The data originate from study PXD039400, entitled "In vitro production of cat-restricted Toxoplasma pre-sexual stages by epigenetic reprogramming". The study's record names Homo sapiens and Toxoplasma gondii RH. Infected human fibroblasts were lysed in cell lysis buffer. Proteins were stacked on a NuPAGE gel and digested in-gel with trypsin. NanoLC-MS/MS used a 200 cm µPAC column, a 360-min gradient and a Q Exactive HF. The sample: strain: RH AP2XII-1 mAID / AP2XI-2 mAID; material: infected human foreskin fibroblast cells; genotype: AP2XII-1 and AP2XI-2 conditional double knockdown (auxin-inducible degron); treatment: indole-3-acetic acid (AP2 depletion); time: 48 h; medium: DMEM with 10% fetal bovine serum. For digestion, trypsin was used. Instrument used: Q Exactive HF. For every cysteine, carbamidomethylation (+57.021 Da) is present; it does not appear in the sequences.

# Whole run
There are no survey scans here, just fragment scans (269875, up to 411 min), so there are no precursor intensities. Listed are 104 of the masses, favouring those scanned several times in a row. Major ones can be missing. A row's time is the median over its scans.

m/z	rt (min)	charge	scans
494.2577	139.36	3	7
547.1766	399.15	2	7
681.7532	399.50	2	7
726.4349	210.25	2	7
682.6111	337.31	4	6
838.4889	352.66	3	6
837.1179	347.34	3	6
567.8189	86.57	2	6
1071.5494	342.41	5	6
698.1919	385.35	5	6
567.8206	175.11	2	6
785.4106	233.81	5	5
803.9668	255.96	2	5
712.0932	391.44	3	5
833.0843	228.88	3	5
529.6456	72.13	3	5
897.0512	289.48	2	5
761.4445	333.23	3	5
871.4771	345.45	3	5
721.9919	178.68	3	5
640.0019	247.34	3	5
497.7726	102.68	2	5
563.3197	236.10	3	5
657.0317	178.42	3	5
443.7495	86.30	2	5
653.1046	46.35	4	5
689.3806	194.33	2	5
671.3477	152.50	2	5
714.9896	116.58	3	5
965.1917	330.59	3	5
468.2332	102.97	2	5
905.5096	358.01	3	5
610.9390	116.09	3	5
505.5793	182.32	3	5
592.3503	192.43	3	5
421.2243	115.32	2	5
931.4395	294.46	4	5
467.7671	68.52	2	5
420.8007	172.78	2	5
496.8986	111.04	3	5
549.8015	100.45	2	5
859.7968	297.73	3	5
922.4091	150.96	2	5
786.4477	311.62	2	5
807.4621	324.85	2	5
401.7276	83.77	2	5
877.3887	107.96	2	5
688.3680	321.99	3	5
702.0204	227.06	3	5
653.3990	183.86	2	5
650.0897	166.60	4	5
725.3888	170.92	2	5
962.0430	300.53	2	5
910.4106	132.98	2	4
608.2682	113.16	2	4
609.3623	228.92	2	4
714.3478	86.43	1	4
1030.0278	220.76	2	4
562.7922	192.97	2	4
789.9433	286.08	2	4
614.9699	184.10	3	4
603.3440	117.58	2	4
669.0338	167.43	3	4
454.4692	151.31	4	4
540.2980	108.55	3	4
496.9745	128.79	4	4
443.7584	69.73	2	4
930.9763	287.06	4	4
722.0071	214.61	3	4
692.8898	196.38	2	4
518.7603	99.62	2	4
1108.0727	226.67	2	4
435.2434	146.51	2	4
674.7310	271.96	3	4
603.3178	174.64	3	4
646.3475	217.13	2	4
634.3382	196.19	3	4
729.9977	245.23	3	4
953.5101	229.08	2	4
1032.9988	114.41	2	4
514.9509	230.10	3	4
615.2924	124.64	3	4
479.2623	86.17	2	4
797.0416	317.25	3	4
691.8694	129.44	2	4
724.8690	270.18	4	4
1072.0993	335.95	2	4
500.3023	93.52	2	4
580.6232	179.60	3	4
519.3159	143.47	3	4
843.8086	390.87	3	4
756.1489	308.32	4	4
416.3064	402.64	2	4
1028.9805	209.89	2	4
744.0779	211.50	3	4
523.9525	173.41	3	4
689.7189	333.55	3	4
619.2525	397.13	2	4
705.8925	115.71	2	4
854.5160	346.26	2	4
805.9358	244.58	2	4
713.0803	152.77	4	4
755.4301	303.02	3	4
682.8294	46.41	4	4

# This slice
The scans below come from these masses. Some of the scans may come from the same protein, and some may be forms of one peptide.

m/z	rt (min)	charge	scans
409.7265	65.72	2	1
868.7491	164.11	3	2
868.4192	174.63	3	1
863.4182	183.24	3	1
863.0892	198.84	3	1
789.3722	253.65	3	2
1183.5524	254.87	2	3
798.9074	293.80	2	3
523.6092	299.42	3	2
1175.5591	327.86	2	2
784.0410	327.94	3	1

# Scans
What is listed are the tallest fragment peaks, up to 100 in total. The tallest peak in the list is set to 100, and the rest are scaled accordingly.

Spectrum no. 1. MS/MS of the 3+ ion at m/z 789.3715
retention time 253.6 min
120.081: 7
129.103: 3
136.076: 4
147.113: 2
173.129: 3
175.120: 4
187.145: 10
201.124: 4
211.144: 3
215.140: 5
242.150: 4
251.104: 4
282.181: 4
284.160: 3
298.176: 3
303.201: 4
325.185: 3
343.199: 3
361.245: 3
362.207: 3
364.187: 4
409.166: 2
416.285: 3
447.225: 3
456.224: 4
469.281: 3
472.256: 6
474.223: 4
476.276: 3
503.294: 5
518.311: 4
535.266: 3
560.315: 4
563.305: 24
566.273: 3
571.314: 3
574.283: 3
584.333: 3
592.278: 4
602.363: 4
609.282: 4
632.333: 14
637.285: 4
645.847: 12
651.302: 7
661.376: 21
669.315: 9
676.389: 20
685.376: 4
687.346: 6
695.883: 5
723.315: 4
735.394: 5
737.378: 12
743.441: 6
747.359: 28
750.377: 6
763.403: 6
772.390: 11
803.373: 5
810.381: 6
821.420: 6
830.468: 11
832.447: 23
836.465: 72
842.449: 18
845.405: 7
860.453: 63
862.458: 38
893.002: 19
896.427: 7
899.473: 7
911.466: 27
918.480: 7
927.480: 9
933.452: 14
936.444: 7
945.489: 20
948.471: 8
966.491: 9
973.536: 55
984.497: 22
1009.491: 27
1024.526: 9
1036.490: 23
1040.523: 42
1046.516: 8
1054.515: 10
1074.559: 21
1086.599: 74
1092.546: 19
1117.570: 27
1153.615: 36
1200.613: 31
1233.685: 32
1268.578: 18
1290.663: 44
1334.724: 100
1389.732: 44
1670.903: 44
Ions assigned: 147.113 [y1]; 361.245 [y3]; 476.276 [y4]; 563.305 [y5]; 676.389 [y6]; 862.458 [y8]; 1009.491 [y9]; 201.124 [b2]; 474.223 [b5]; 637.285 [b6]; 750.377 [b7]; 129.103 [y1-H2O]; 945.489 [y9-CH4SO]; 1268.578 [y11-NH3]; 173.129 [a2]; 120.081 [immonium F]; 136.076 [immonium Y]
Best candidate: VTASDYLTTEEFM[Oxidation]DAISDTLK 0.90

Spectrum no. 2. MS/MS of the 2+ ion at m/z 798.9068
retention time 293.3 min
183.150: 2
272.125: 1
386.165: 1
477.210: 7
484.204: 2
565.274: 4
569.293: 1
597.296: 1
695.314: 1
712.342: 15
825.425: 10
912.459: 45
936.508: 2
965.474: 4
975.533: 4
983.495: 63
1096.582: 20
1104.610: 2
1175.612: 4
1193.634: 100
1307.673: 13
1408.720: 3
Ions assigned: 565.274 [y4]; 712.342 [y5]; 825.425 [y6]; 912.459 [y7]; 983.495 [y8]; 1096.582 [y9]; 1193.634 [y10]; 1307.673 [y11]; 1408.720 [y12]; 477.210 [y3-NH3]; 695.314 [y5-NH3]; 1175.612 [y10-H2O]; 272.125 [b3-H2O]; 386.165 [b4-H2O]; 484.204 [b5-NH3]
Best candidate: TSTNPIASIFAW[Dioxidation]TR 0.85

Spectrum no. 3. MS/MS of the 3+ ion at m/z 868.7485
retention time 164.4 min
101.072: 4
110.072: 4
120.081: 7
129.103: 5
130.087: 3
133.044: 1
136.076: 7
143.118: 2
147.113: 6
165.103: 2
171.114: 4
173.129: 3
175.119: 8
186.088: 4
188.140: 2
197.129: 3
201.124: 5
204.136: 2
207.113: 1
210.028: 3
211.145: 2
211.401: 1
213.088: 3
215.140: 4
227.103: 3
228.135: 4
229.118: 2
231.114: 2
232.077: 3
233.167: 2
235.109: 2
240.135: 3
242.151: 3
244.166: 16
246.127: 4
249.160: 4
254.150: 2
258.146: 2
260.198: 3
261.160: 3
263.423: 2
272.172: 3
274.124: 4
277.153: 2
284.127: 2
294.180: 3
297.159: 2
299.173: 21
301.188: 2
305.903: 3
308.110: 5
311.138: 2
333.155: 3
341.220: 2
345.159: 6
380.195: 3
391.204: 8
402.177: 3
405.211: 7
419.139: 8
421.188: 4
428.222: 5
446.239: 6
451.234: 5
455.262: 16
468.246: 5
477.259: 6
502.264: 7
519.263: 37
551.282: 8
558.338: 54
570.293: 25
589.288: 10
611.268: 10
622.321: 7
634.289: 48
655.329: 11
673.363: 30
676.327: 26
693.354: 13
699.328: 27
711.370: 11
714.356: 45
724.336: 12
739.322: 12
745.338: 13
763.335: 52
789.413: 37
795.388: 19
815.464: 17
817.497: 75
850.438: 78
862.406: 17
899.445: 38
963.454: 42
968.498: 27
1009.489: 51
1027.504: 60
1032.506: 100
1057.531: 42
Ions assigned: 147.113 [y1]; 244.166 [y2]; 391.204 [y3]; 519.263 [y5]; 634.289 [y6]; 763.335 [y7]; 862.406 [y8]; 963.454 [y9]; 171.114 [b2]; 299.173 [b3]; 446.239 [b4]; 1032.506 [b9]; 129.103 [y1-H2O]; 130.087 [y1-NH3]; 455.262 [y5-CH4SO]; 570.293 [y6-CH4SO]; 1027.504 [y10-CH4SO]; 143.118 [a2]; 333.155 [internal-GQF]; 345.159 [internal-CLA]; 380.195 [internal-LEH]; 451.234 [internal-ALEH]; 101.072 [immonium Q]; 110.072 [immonium H]; 120.081 [immonium F]; 133.044 [immonium C(cam)]
Best candidate: LGQFCLALEHACIQTVEN[Deamidated]GAM[Oxidation]PK 0.99

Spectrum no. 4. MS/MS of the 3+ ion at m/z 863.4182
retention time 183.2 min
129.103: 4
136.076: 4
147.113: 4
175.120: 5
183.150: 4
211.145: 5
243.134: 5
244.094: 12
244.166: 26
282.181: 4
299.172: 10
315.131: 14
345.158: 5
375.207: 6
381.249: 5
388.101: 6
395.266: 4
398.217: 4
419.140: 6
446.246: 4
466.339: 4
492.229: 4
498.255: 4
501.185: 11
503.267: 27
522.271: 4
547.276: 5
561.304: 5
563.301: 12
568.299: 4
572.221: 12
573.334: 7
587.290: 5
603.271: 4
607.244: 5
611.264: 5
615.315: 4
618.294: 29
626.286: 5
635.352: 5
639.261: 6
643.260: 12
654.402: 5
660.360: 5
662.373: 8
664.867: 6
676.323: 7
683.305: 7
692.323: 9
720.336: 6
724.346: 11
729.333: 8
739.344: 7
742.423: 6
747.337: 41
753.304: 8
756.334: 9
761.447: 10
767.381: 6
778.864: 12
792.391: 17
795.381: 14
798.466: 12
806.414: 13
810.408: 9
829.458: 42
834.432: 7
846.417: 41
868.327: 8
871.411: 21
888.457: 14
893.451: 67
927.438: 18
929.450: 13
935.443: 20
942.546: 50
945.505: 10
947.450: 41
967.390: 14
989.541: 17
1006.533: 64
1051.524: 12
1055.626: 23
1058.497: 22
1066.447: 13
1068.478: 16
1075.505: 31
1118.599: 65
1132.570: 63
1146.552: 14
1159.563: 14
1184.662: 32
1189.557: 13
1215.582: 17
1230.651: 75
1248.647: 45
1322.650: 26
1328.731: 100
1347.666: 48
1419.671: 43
Relative to scan 3, this peptide measures about 15.99 Da lighter. Shared peaks include that scan's b3, b4, y1 and y2. Moved by the same mass: that scan's y3 to 375.207, y5 to 503.267, y6 to 618.294, y7 to 747.337, y8 to 846.417.
Ions assigned: 147.113 [y1]; 244.166 [y2]; 375.207 [y3]; 503.267 [y5]; 618.294 [y6]; 747.337 [y7]; 846.417 [y8]; 947.450 [y9]; 1075.505 [y10]; 1419.671 [y13]; 778.864 [y14++]; 935.443 [y17++]; 299.172 [b3]; 446.246 [b4]; 129.103 [y1-H2O]; 729.333 [y7-H2O]; 929.450 [y9-H2O]; 1058.497 [y10-NH3]; 692.323 [b12-NH3++]; 244.094 [internal-N[Deamidated]GA]; 345.158 [internal-CLA]; 492.229 [internal-FCLA]
Best candidate: LGQFCLALEHACIQTVEN[Deamidated]GAMPK 0.99

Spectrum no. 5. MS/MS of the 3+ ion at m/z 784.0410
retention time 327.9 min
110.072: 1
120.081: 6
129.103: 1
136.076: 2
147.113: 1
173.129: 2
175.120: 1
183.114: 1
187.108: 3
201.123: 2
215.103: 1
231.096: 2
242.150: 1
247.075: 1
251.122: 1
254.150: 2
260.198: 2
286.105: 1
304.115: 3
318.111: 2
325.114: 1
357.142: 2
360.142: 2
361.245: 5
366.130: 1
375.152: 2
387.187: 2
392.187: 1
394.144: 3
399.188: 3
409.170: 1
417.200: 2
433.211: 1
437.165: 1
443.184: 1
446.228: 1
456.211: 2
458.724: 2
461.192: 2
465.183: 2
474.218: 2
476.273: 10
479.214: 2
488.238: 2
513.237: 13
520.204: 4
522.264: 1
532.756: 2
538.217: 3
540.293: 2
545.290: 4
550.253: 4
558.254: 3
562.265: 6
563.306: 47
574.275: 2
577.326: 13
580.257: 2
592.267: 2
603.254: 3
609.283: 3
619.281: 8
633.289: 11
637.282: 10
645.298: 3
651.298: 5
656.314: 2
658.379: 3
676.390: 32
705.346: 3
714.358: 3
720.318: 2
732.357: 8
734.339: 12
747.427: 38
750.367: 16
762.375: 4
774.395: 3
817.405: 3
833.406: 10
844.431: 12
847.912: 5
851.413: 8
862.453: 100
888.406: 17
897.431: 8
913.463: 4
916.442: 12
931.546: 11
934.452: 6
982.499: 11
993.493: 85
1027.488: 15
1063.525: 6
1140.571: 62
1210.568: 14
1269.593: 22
Against scan 1, this peptide measures about 15.99 Da lighter. Shared peaks include that scan's b6, b7, y1, y3, y4, y5, y6 and y8. Moved by the same mass: that scan's y9 to 993.493.
Ions assigned: 147.113 [y1]; 260.198 [y2]; 361.245 [y3]; 476.273 [y4]; 563.306 [y5]; 676.390 [y6]; 747.427 [y7]; 862.453 [y8]; 993.493 [y9]; 1140.571 [y10]; 1269.593 [y11]; 201.123 [b2]; 474.218 [b5]; 637.282 [b6]; 750.367 [b7]; 851.413 [b8]; 129.103 [y1-H2O]; 545.290 [y5-H2O]; 658.379 [y6-H2O]; 844.431 [y8-H2O]; 488.238 [y9-H2O++]; 562.265 [y10-NH3++]; 183.114 [b2-H2O]; 254.150 [b3-H2O]; 456.211 [b5-H2O]; 619.281 [b6-H2O]; 732.357 [b7-H2O]; 833.406 [b8-H2O]; 934.452 [b9-H2O]; 173.129 [a2]; 446.228 [a5]; 231.096 [internal-TE]; 247.075 [internal-MD]; 286.105 [internal-SDT-H2O]; 304.115 [internal-SDT]; 318.111 [internal-MDA]; 360.142 [internal-TEE]; 366.130 [internal-SDY]; 375.152 [internal-TASD]; 387.187 [internal-DAIS]; 394.144 [internal-FMD]; 417.200 [internal-ISDT]; 437.165 [internal-ASDY]; 465.183 [internal-FMDA]; 479.214 [internal-SDYL]; 120.081 [immonium F]; 136.076 [immonium Y]
Best candidate: VTASDYLTTEEFMDAISDTLK 0.99

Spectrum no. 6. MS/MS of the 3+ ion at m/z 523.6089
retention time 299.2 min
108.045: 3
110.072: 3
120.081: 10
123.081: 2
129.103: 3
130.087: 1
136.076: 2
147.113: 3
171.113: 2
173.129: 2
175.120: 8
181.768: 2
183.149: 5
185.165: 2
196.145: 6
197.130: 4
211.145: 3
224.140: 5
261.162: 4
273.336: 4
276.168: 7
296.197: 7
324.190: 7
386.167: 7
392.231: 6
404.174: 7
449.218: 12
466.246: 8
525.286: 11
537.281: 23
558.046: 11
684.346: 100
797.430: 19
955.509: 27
Compared with scan 2, this peptide measures about 27.99 Da lighter. Shifted by that mass: that scan's y4 to 537.281, y5 to 684.346, y6 to 797.430, y8 to 955.509.
Ions assigned: 175.120 [y1]; 276.168 [y2]; 466.246 [y3]; 537.281 [y4]; 684.346 [y5]; 797.430 [y6]; 955.509 [y8]; 404.174 [b4]; 449.218 [y3-NH3]; 386.167 [b4-H2O]; 183.149 [internal-PI-CO]; 211.145 [internal-PI]; 261.162 [internal-IF]; 120.081 [immonium F]
Best candidate: TSTNPIASIFAW[Trp->Kynurenin]TR 0.90

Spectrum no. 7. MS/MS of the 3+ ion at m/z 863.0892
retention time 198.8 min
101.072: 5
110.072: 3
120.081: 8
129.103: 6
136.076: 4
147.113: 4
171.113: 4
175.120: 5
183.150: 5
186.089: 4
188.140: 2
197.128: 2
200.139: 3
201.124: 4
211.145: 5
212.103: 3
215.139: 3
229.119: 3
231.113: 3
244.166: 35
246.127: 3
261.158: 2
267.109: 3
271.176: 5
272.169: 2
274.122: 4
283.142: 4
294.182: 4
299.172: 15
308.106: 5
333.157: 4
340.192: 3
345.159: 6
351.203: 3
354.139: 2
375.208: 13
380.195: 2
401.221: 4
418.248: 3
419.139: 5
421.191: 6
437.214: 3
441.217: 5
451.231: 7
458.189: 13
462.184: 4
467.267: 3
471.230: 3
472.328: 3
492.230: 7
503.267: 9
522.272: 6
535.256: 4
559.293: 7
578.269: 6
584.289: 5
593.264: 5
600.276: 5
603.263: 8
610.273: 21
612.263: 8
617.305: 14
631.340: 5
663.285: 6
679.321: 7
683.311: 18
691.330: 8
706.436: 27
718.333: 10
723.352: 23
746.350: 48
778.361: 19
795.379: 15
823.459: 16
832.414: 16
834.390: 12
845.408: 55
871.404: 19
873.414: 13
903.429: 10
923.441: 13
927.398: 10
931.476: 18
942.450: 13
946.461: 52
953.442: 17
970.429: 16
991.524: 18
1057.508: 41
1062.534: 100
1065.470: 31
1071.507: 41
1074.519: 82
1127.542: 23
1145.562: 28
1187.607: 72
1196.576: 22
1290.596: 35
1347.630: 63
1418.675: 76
Against scan 4, this peptide measures about 0.99 Da lighter. Recurring here: scan 4's b3, y1, y2, y3 and y5. Moved by the same mass: scan 4's y6 to 617.305, y7 to 746.350, y9 to 946.461, y10 to 1074.519, y13 to 1418.675.
Ions assigned: 147.113 [y1]; 244.166 [y2]; 375.208 [y3]; 503.267 [y5]; 617.305 [y6]; 746.350 [y7]; 845.408 [y8]; 946.461 [y9]; 1074.519 [y10]; 1187.607 [y11]; 1347.630 [y12]; 1418.675 [y13]; 778.361 [y14++]; 171.113 [b2]; 299.172 [b3]; 1071.507 [b19++]; 129.103 [y1-H2O]; 600.276 [y6-NH3]; 1057.508 [y10-NH3]; 834.390 [y15-NH3++]; 271.176 [a3]; 186.089 [internal-GQ]; 201.124 [internal-TV]; 229.119 [internal-VE]; 246.127 [internal-CL-CO]; 267.109 [internal-EH]; 274.122 [internal-CL]; 308.106 [internal-FC]; 333.157 [internal-GQF]; 345.159 [internal-CLA]; 380.195 [internal-LEH]; 421.191 [internal-FCL]; 451.231 [internal-ALEH]; 492.230 [internal-FCLA]; 101.072 [immonium Q]; 110.072 [immonium H]; 120.081 [immonium F]
Best candidate: LGQFCLALEHACIQTVENGAMPK 0.99

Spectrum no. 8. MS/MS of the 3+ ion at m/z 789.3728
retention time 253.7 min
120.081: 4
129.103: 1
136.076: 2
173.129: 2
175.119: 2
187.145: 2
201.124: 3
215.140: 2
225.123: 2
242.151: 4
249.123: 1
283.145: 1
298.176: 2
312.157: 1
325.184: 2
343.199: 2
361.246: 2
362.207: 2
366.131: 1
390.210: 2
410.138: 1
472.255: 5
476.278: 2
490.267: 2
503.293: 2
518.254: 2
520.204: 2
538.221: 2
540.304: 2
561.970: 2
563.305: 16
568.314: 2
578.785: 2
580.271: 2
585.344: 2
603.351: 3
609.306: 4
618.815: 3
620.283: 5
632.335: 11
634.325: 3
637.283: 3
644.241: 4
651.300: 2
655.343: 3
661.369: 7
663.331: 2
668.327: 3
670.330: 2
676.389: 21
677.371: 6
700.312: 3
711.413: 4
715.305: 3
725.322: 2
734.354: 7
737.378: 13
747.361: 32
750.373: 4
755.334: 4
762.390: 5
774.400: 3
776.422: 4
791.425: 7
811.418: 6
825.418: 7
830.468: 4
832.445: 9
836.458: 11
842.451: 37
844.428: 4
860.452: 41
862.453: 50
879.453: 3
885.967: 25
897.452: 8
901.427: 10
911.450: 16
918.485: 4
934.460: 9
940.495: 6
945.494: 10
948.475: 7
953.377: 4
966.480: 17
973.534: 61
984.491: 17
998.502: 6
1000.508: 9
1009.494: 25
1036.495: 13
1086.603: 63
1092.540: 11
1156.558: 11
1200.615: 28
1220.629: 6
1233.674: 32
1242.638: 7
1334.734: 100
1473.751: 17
The same precursor as scan 1 and at about the same time. Recurring here: scan 1's b6, b7, y3, y4, y5, y6, y8 and y9.
Ions assigned: 361.246 [y3]; 476.278 [y4]; 563.305 [y5]; 676.389 [y6]; 862.453 [y8]; 1009.494 [y9]; 1156.558 [y10]; 578.785 [y10++]; 201.124 [b2]; 637.283 [b6]; 750.373 [b7]; 129.103 [y1-H2O]; 945.494 [y9-CH4SO]; 934.460 [b9-H2O]; 173.129 [a2]; 120.081 [immonium F]; 136.076 [immonium Y]
Best candidate: VTASDYLTTEEFM[Oxidation]DAISDTLK 0.98

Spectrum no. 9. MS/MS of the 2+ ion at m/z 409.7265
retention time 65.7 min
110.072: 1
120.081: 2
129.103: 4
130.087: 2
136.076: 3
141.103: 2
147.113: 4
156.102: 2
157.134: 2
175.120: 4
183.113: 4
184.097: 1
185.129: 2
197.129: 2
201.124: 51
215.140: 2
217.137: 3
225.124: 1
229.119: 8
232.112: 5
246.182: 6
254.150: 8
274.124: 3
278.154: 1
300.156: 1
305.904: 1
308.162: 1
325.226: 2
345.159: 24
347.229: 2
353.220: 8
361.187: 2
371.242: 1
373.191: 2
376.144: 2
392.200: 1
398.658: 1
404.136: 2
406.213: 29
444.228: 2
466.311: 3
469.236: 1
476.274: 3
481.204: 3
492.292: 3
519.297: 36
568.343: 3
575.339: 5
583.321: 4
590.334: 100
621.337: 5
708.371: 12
Ions assigned: 147.113 [y1]; 246.182 [y2]; 406.213 [y3]; 519.297 [y4]; 590.334 [y5]; 229.119 [b2]; 300.156 [b3]; 129.103 [y1-H2O]; 130.087 [y1-NH3]; 201.124 [a2]; 157.134 [internal-LA-CO]; 185.129 [internal-LA]; 274.124 [internal-LC]; 345.159 [internal-ALC]; 373.191 [internal-LCV]; 444.228 [internal-ALCV]
Best candidate: DLALCVK 0.99

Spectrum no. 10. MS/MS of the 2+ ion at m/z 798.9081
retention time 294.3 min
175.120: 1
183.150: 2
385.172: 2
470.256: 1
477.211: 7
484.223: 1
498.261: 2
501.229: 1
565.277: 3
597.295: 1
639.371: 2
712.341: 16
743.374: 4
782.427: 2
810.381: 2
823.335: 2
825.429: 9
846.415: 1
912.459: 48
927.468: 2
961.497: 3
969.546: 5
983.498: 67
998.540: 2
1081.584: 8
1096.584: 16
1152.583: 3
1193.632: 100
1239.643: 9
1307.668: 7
Same precursor as scan 2. Recurring here: scan 2's y4, y5, y6, y7, y8, y9, y10 and y11.
Ions assigned: 175.120 [y1]; 565.277 [y4]; 712.341 [y5]; 825.429 [y6]; 912.459 [y7]; 983.498 [y8]; 1096.584 [y9]; 1193.632 [y10]; 1307.668 [y11]; 501.229 [b5]; 477.211 [y3-NH3]; 597.295 [b6-NH3]
Best candidate: TSTNPIASIFAW[Dioxidation]TR 0.85

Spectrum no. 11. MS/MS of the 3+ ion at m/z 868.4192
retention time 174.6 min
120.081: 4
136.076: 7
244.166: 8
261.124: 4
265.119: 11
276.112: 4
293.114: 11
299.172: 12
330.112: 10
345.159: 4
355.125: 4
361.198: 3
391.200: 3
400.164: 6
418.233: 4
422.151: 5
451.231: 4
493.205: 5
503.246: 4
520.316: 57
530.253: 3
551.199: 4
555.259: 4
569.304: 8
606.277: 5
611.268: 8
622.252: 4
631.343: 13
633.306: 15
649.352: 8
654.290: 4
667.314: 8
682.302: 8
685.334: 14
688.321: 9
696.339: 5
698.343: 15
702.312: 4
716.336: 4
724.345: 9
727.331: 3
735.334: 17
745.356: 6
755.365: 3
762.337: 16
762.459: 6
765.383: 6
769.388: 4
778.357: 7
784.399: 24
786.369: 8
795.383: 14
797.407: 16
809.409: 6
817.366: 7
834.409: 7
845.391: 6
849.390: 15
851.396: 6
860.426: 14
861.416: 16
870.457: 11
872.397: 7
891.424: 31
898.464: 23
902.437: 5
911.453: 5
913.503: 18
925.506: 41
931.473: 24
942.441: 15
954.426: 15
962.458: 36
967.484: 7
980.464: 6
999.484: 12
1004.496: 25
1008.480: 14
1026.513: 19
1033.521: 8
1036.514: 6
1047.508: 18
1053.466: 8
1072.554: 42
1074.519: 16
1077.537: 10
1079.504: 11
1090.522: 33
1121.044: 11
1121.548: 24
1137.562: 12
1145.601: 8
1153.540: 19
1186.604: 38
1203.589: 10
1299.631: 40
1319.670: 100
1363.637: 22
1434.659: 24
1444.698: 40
Compared with scan 3, the neutral mass is about 0.99 Da lighter. The peaks in common include scan 3's b3, y2 and y3. Shifted by that mass: scan 3's y6 to 633.306, y7 to 762.337, y8 to 861.416, y9 to 962.458.
Ions assigned: 244.166 [y2]; 391.200 [y3]; 633.306 [y6]; 762.337 [y7]; 861.416 [y8]; 962.458 [y9]; 1090.522 [y10]; 1203.589 [y11]; 1363.637 [y12]; 1434.659 [y13]; 786.369 [y14++]; 999.484 [y18++]; 1079.504 [y19++]; 299.172 [b3]; 606.277 [b5]; 569.304 [y6-CH4SO]; 698.343 [y7-CH4SO]; 898.464 [y9-CH4SO]; 1299.631 [y12-CH4SO]; 1047.508 [y19-CH4SO++]; 120.081 [immonium F]
Best candidate: LGQFCLALEHACIQTVENGAM[Oxidation]PK 0.99

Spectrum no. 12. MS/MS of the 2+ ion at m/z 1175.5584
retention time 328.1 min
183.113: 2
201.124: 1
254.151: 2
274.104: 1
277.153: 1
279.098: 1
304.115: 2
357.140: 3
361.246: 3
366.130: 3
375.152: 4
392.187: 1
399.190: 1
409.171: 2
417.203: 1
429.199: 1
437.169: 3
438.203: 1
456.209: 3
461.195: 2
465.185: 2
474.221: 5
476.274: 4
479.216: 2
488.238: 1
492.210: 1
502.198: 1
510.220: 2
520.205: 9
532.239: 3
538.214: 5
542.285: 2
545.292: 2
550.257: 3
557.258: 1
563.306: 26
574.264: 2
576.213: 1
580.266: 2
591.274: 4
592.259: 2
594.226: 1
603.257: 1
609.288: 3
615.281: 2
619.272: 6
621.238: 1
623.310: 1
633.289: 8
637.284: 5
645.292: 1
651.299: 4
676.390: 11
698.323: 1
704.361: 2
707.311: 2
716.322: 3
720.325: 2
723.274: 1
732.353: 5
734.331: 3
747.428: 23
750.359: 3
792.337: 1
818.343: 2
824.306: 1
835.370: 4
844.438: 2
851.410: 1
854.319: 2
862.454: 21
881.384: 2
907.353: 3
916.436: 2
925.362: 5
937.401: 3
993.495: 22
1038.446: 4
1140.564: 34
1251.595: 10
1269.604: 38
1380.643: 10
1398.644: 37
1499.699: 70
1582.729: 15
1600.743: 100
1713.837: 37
The same neutral mass as scan 5, at another charge and at about the same time. The peaks in common include scan 5's y4, y5, y6, y7, y8, y9, y10 and y11.
Ions assigned: 361.246 [y3]; 476.274 [y4]; 563.306 [y5]; 676.390 [y6]; 747.428 [y7]; 862.454 [y8]; 993.495 [y9]; 1140.564 [y10]; 1269.604 [y11]; 1398.644 [y12]; 1499.699 [y13]; 1600.743 [y14]; 1713.837 [y15]; 201.124 [b2]; 474.221 [b5]; 637.284 [b6]; 851.410 [b8]; 545.292 [y5-H2O]; 844.438 [y8-H2O]; 1251.595 [y11-H2O]; 1380.643 [y12-H2O]; 1582.729 [y14-H2O]; 183.113 [b2-H2O]; 254.151 [b3-H2O]; 456.209 [b5-H2O]; 619.272 [b6-H2O]; 732.353 [b7-H2O]; 609.288 [a6]; 274.104 [internal-ASD]; 277.153 [internal-YL]; 279.098 [internal-DY]; 304.115 [internal-SDT]; 366.130 [internal-SDY]; 375.152 [internal-TASD]; 437.169 [internal-ASDY]; 465.185 [internal-FMDA]; 479.216 [internal-SDYL]
Best candidate: VTASDYLTTEEFMDAISDTLK 0.99

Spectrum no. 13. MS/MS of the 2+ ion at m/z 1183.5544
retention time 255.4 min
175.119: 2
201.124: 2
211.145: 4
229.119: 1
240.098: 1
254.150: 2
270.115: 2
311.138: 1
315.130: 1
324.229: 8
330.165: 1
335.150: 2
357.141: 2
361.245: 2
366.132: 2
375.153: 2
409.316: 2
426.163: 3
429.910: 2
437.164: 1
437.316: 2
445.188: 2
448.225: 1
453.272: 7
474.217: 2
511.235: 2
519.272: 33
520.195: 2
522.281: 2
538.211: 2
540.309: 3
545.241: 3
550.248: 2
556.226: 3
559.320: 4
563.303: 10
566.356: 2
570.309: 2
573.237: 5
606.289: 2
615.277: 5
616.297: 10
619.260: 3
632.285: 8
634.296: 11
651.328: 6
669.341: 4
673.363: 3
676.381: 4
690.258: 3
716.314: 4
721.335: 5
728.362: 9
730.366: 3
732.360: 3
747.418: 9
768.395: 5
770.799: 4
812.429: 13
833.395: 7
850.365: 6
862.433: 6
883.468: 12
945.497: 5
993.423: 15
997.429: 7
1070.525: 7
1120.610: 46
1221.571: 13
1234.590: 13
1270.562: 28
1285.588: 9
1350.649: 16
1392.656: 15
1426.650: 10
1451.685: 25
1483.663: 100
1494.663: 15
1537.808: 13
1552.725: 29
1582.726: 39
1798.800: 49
Same neutral mass as scan 1, at another charge, but 2 min later. Recurring here: that scan's b2, b5, y3, y5 and y6.
Ions assigned: 361.245 [y3]; 563.303 [y5]; 676.381 [y6]; 747.418 [y7]; 862.433 [y8]; 1285.588 [y11]; 201.124 [b2]; 474.217 [b5]; 634.296 [y11-H2O++]; 1451.685 [y13-CH4SO]; 1552.725 [y14-CH4SO]; 254.150 [b3-H2O]; 619.260 [b6-H2O]; 732.360 [b7-H2O]; 833.395 [b8-H2O]
Best candidate: VTASDYLTTEEFM[Oxidation]DAISDTLK 0.90

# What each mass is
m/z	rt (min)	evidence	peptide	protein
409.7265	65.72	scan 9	DLALCVK	isocitrate dehydrogenase (NADP(+)) (A0A125YST2)
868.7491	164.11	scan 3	LGQFCLALEHACIQTVEN[Deamidated]GAM[Oxidation]PK	isocitrate dehydrogenase (NADP(+)) (A0A125YST2)
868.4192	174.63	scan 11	LGQFCLALEHACIQTVENGAM[Oxidation]PK	isocitrate dehydrogenase (NADP(+)) (A0A125YST2)
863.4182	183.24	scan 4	LGQFCLALEHACIQTVEN[Deamidated]GAMPK	isocitrate dehydrogenase (NADP(+)) (A0A125YST2)
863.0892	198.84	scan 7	LGQFCLALEHACIQTVENGAMPK	isocitrate dehydrogenase (NADP(+)) (A0A125YST2)
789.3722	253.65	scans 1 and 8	VTASDYLTTEEFM[Oxidation]DAISDTLK	isocitrate dehydrogenase (NADP(+)) (A0A125YST2)
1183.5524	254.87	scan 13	VTASDYLTTEEFM[Oxidation]DAISDTLK	isocitrate dehydrogenase (NADP(+)) (A0A125YST2)
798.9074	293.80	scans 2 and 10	TSTNPIASIFAW[Dioxidation]TR	isocitrate dehydrogenase (NADP(+)) (A0A125YST2) (or a close relative)
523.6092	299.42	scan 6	TSTNPIASIFAW[Trp->Kynurenin]TR	isocitrate dehydrogenase (NADP(+)) (A0A125YST2) (or a close relative)
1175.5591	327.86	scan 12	VTASDYLTTEEFMDAISDTLK	isocitrate dehydrogenase (NADP(+)) (A0A125YST2)
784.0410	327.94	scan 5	VTASDYLTTEEFMDAISDTLK	isocitrate dehydrogenase (NADP(+)) (A0A125YST2)

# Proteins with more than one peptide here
- Scans 1, 2, 3, 4, 5, 6, 7, 8, 9, 10, 11, 12 and 13: 4 peptides of isocitrate dehydrogenase (NADP(+)) (TGVEG_313140, A0A125YST2, Toxoplasma gondii). These scans cover residues 495-508, 522-551 and 556-576 of its 621 residues. 1 of the peptides could also come from a close relative.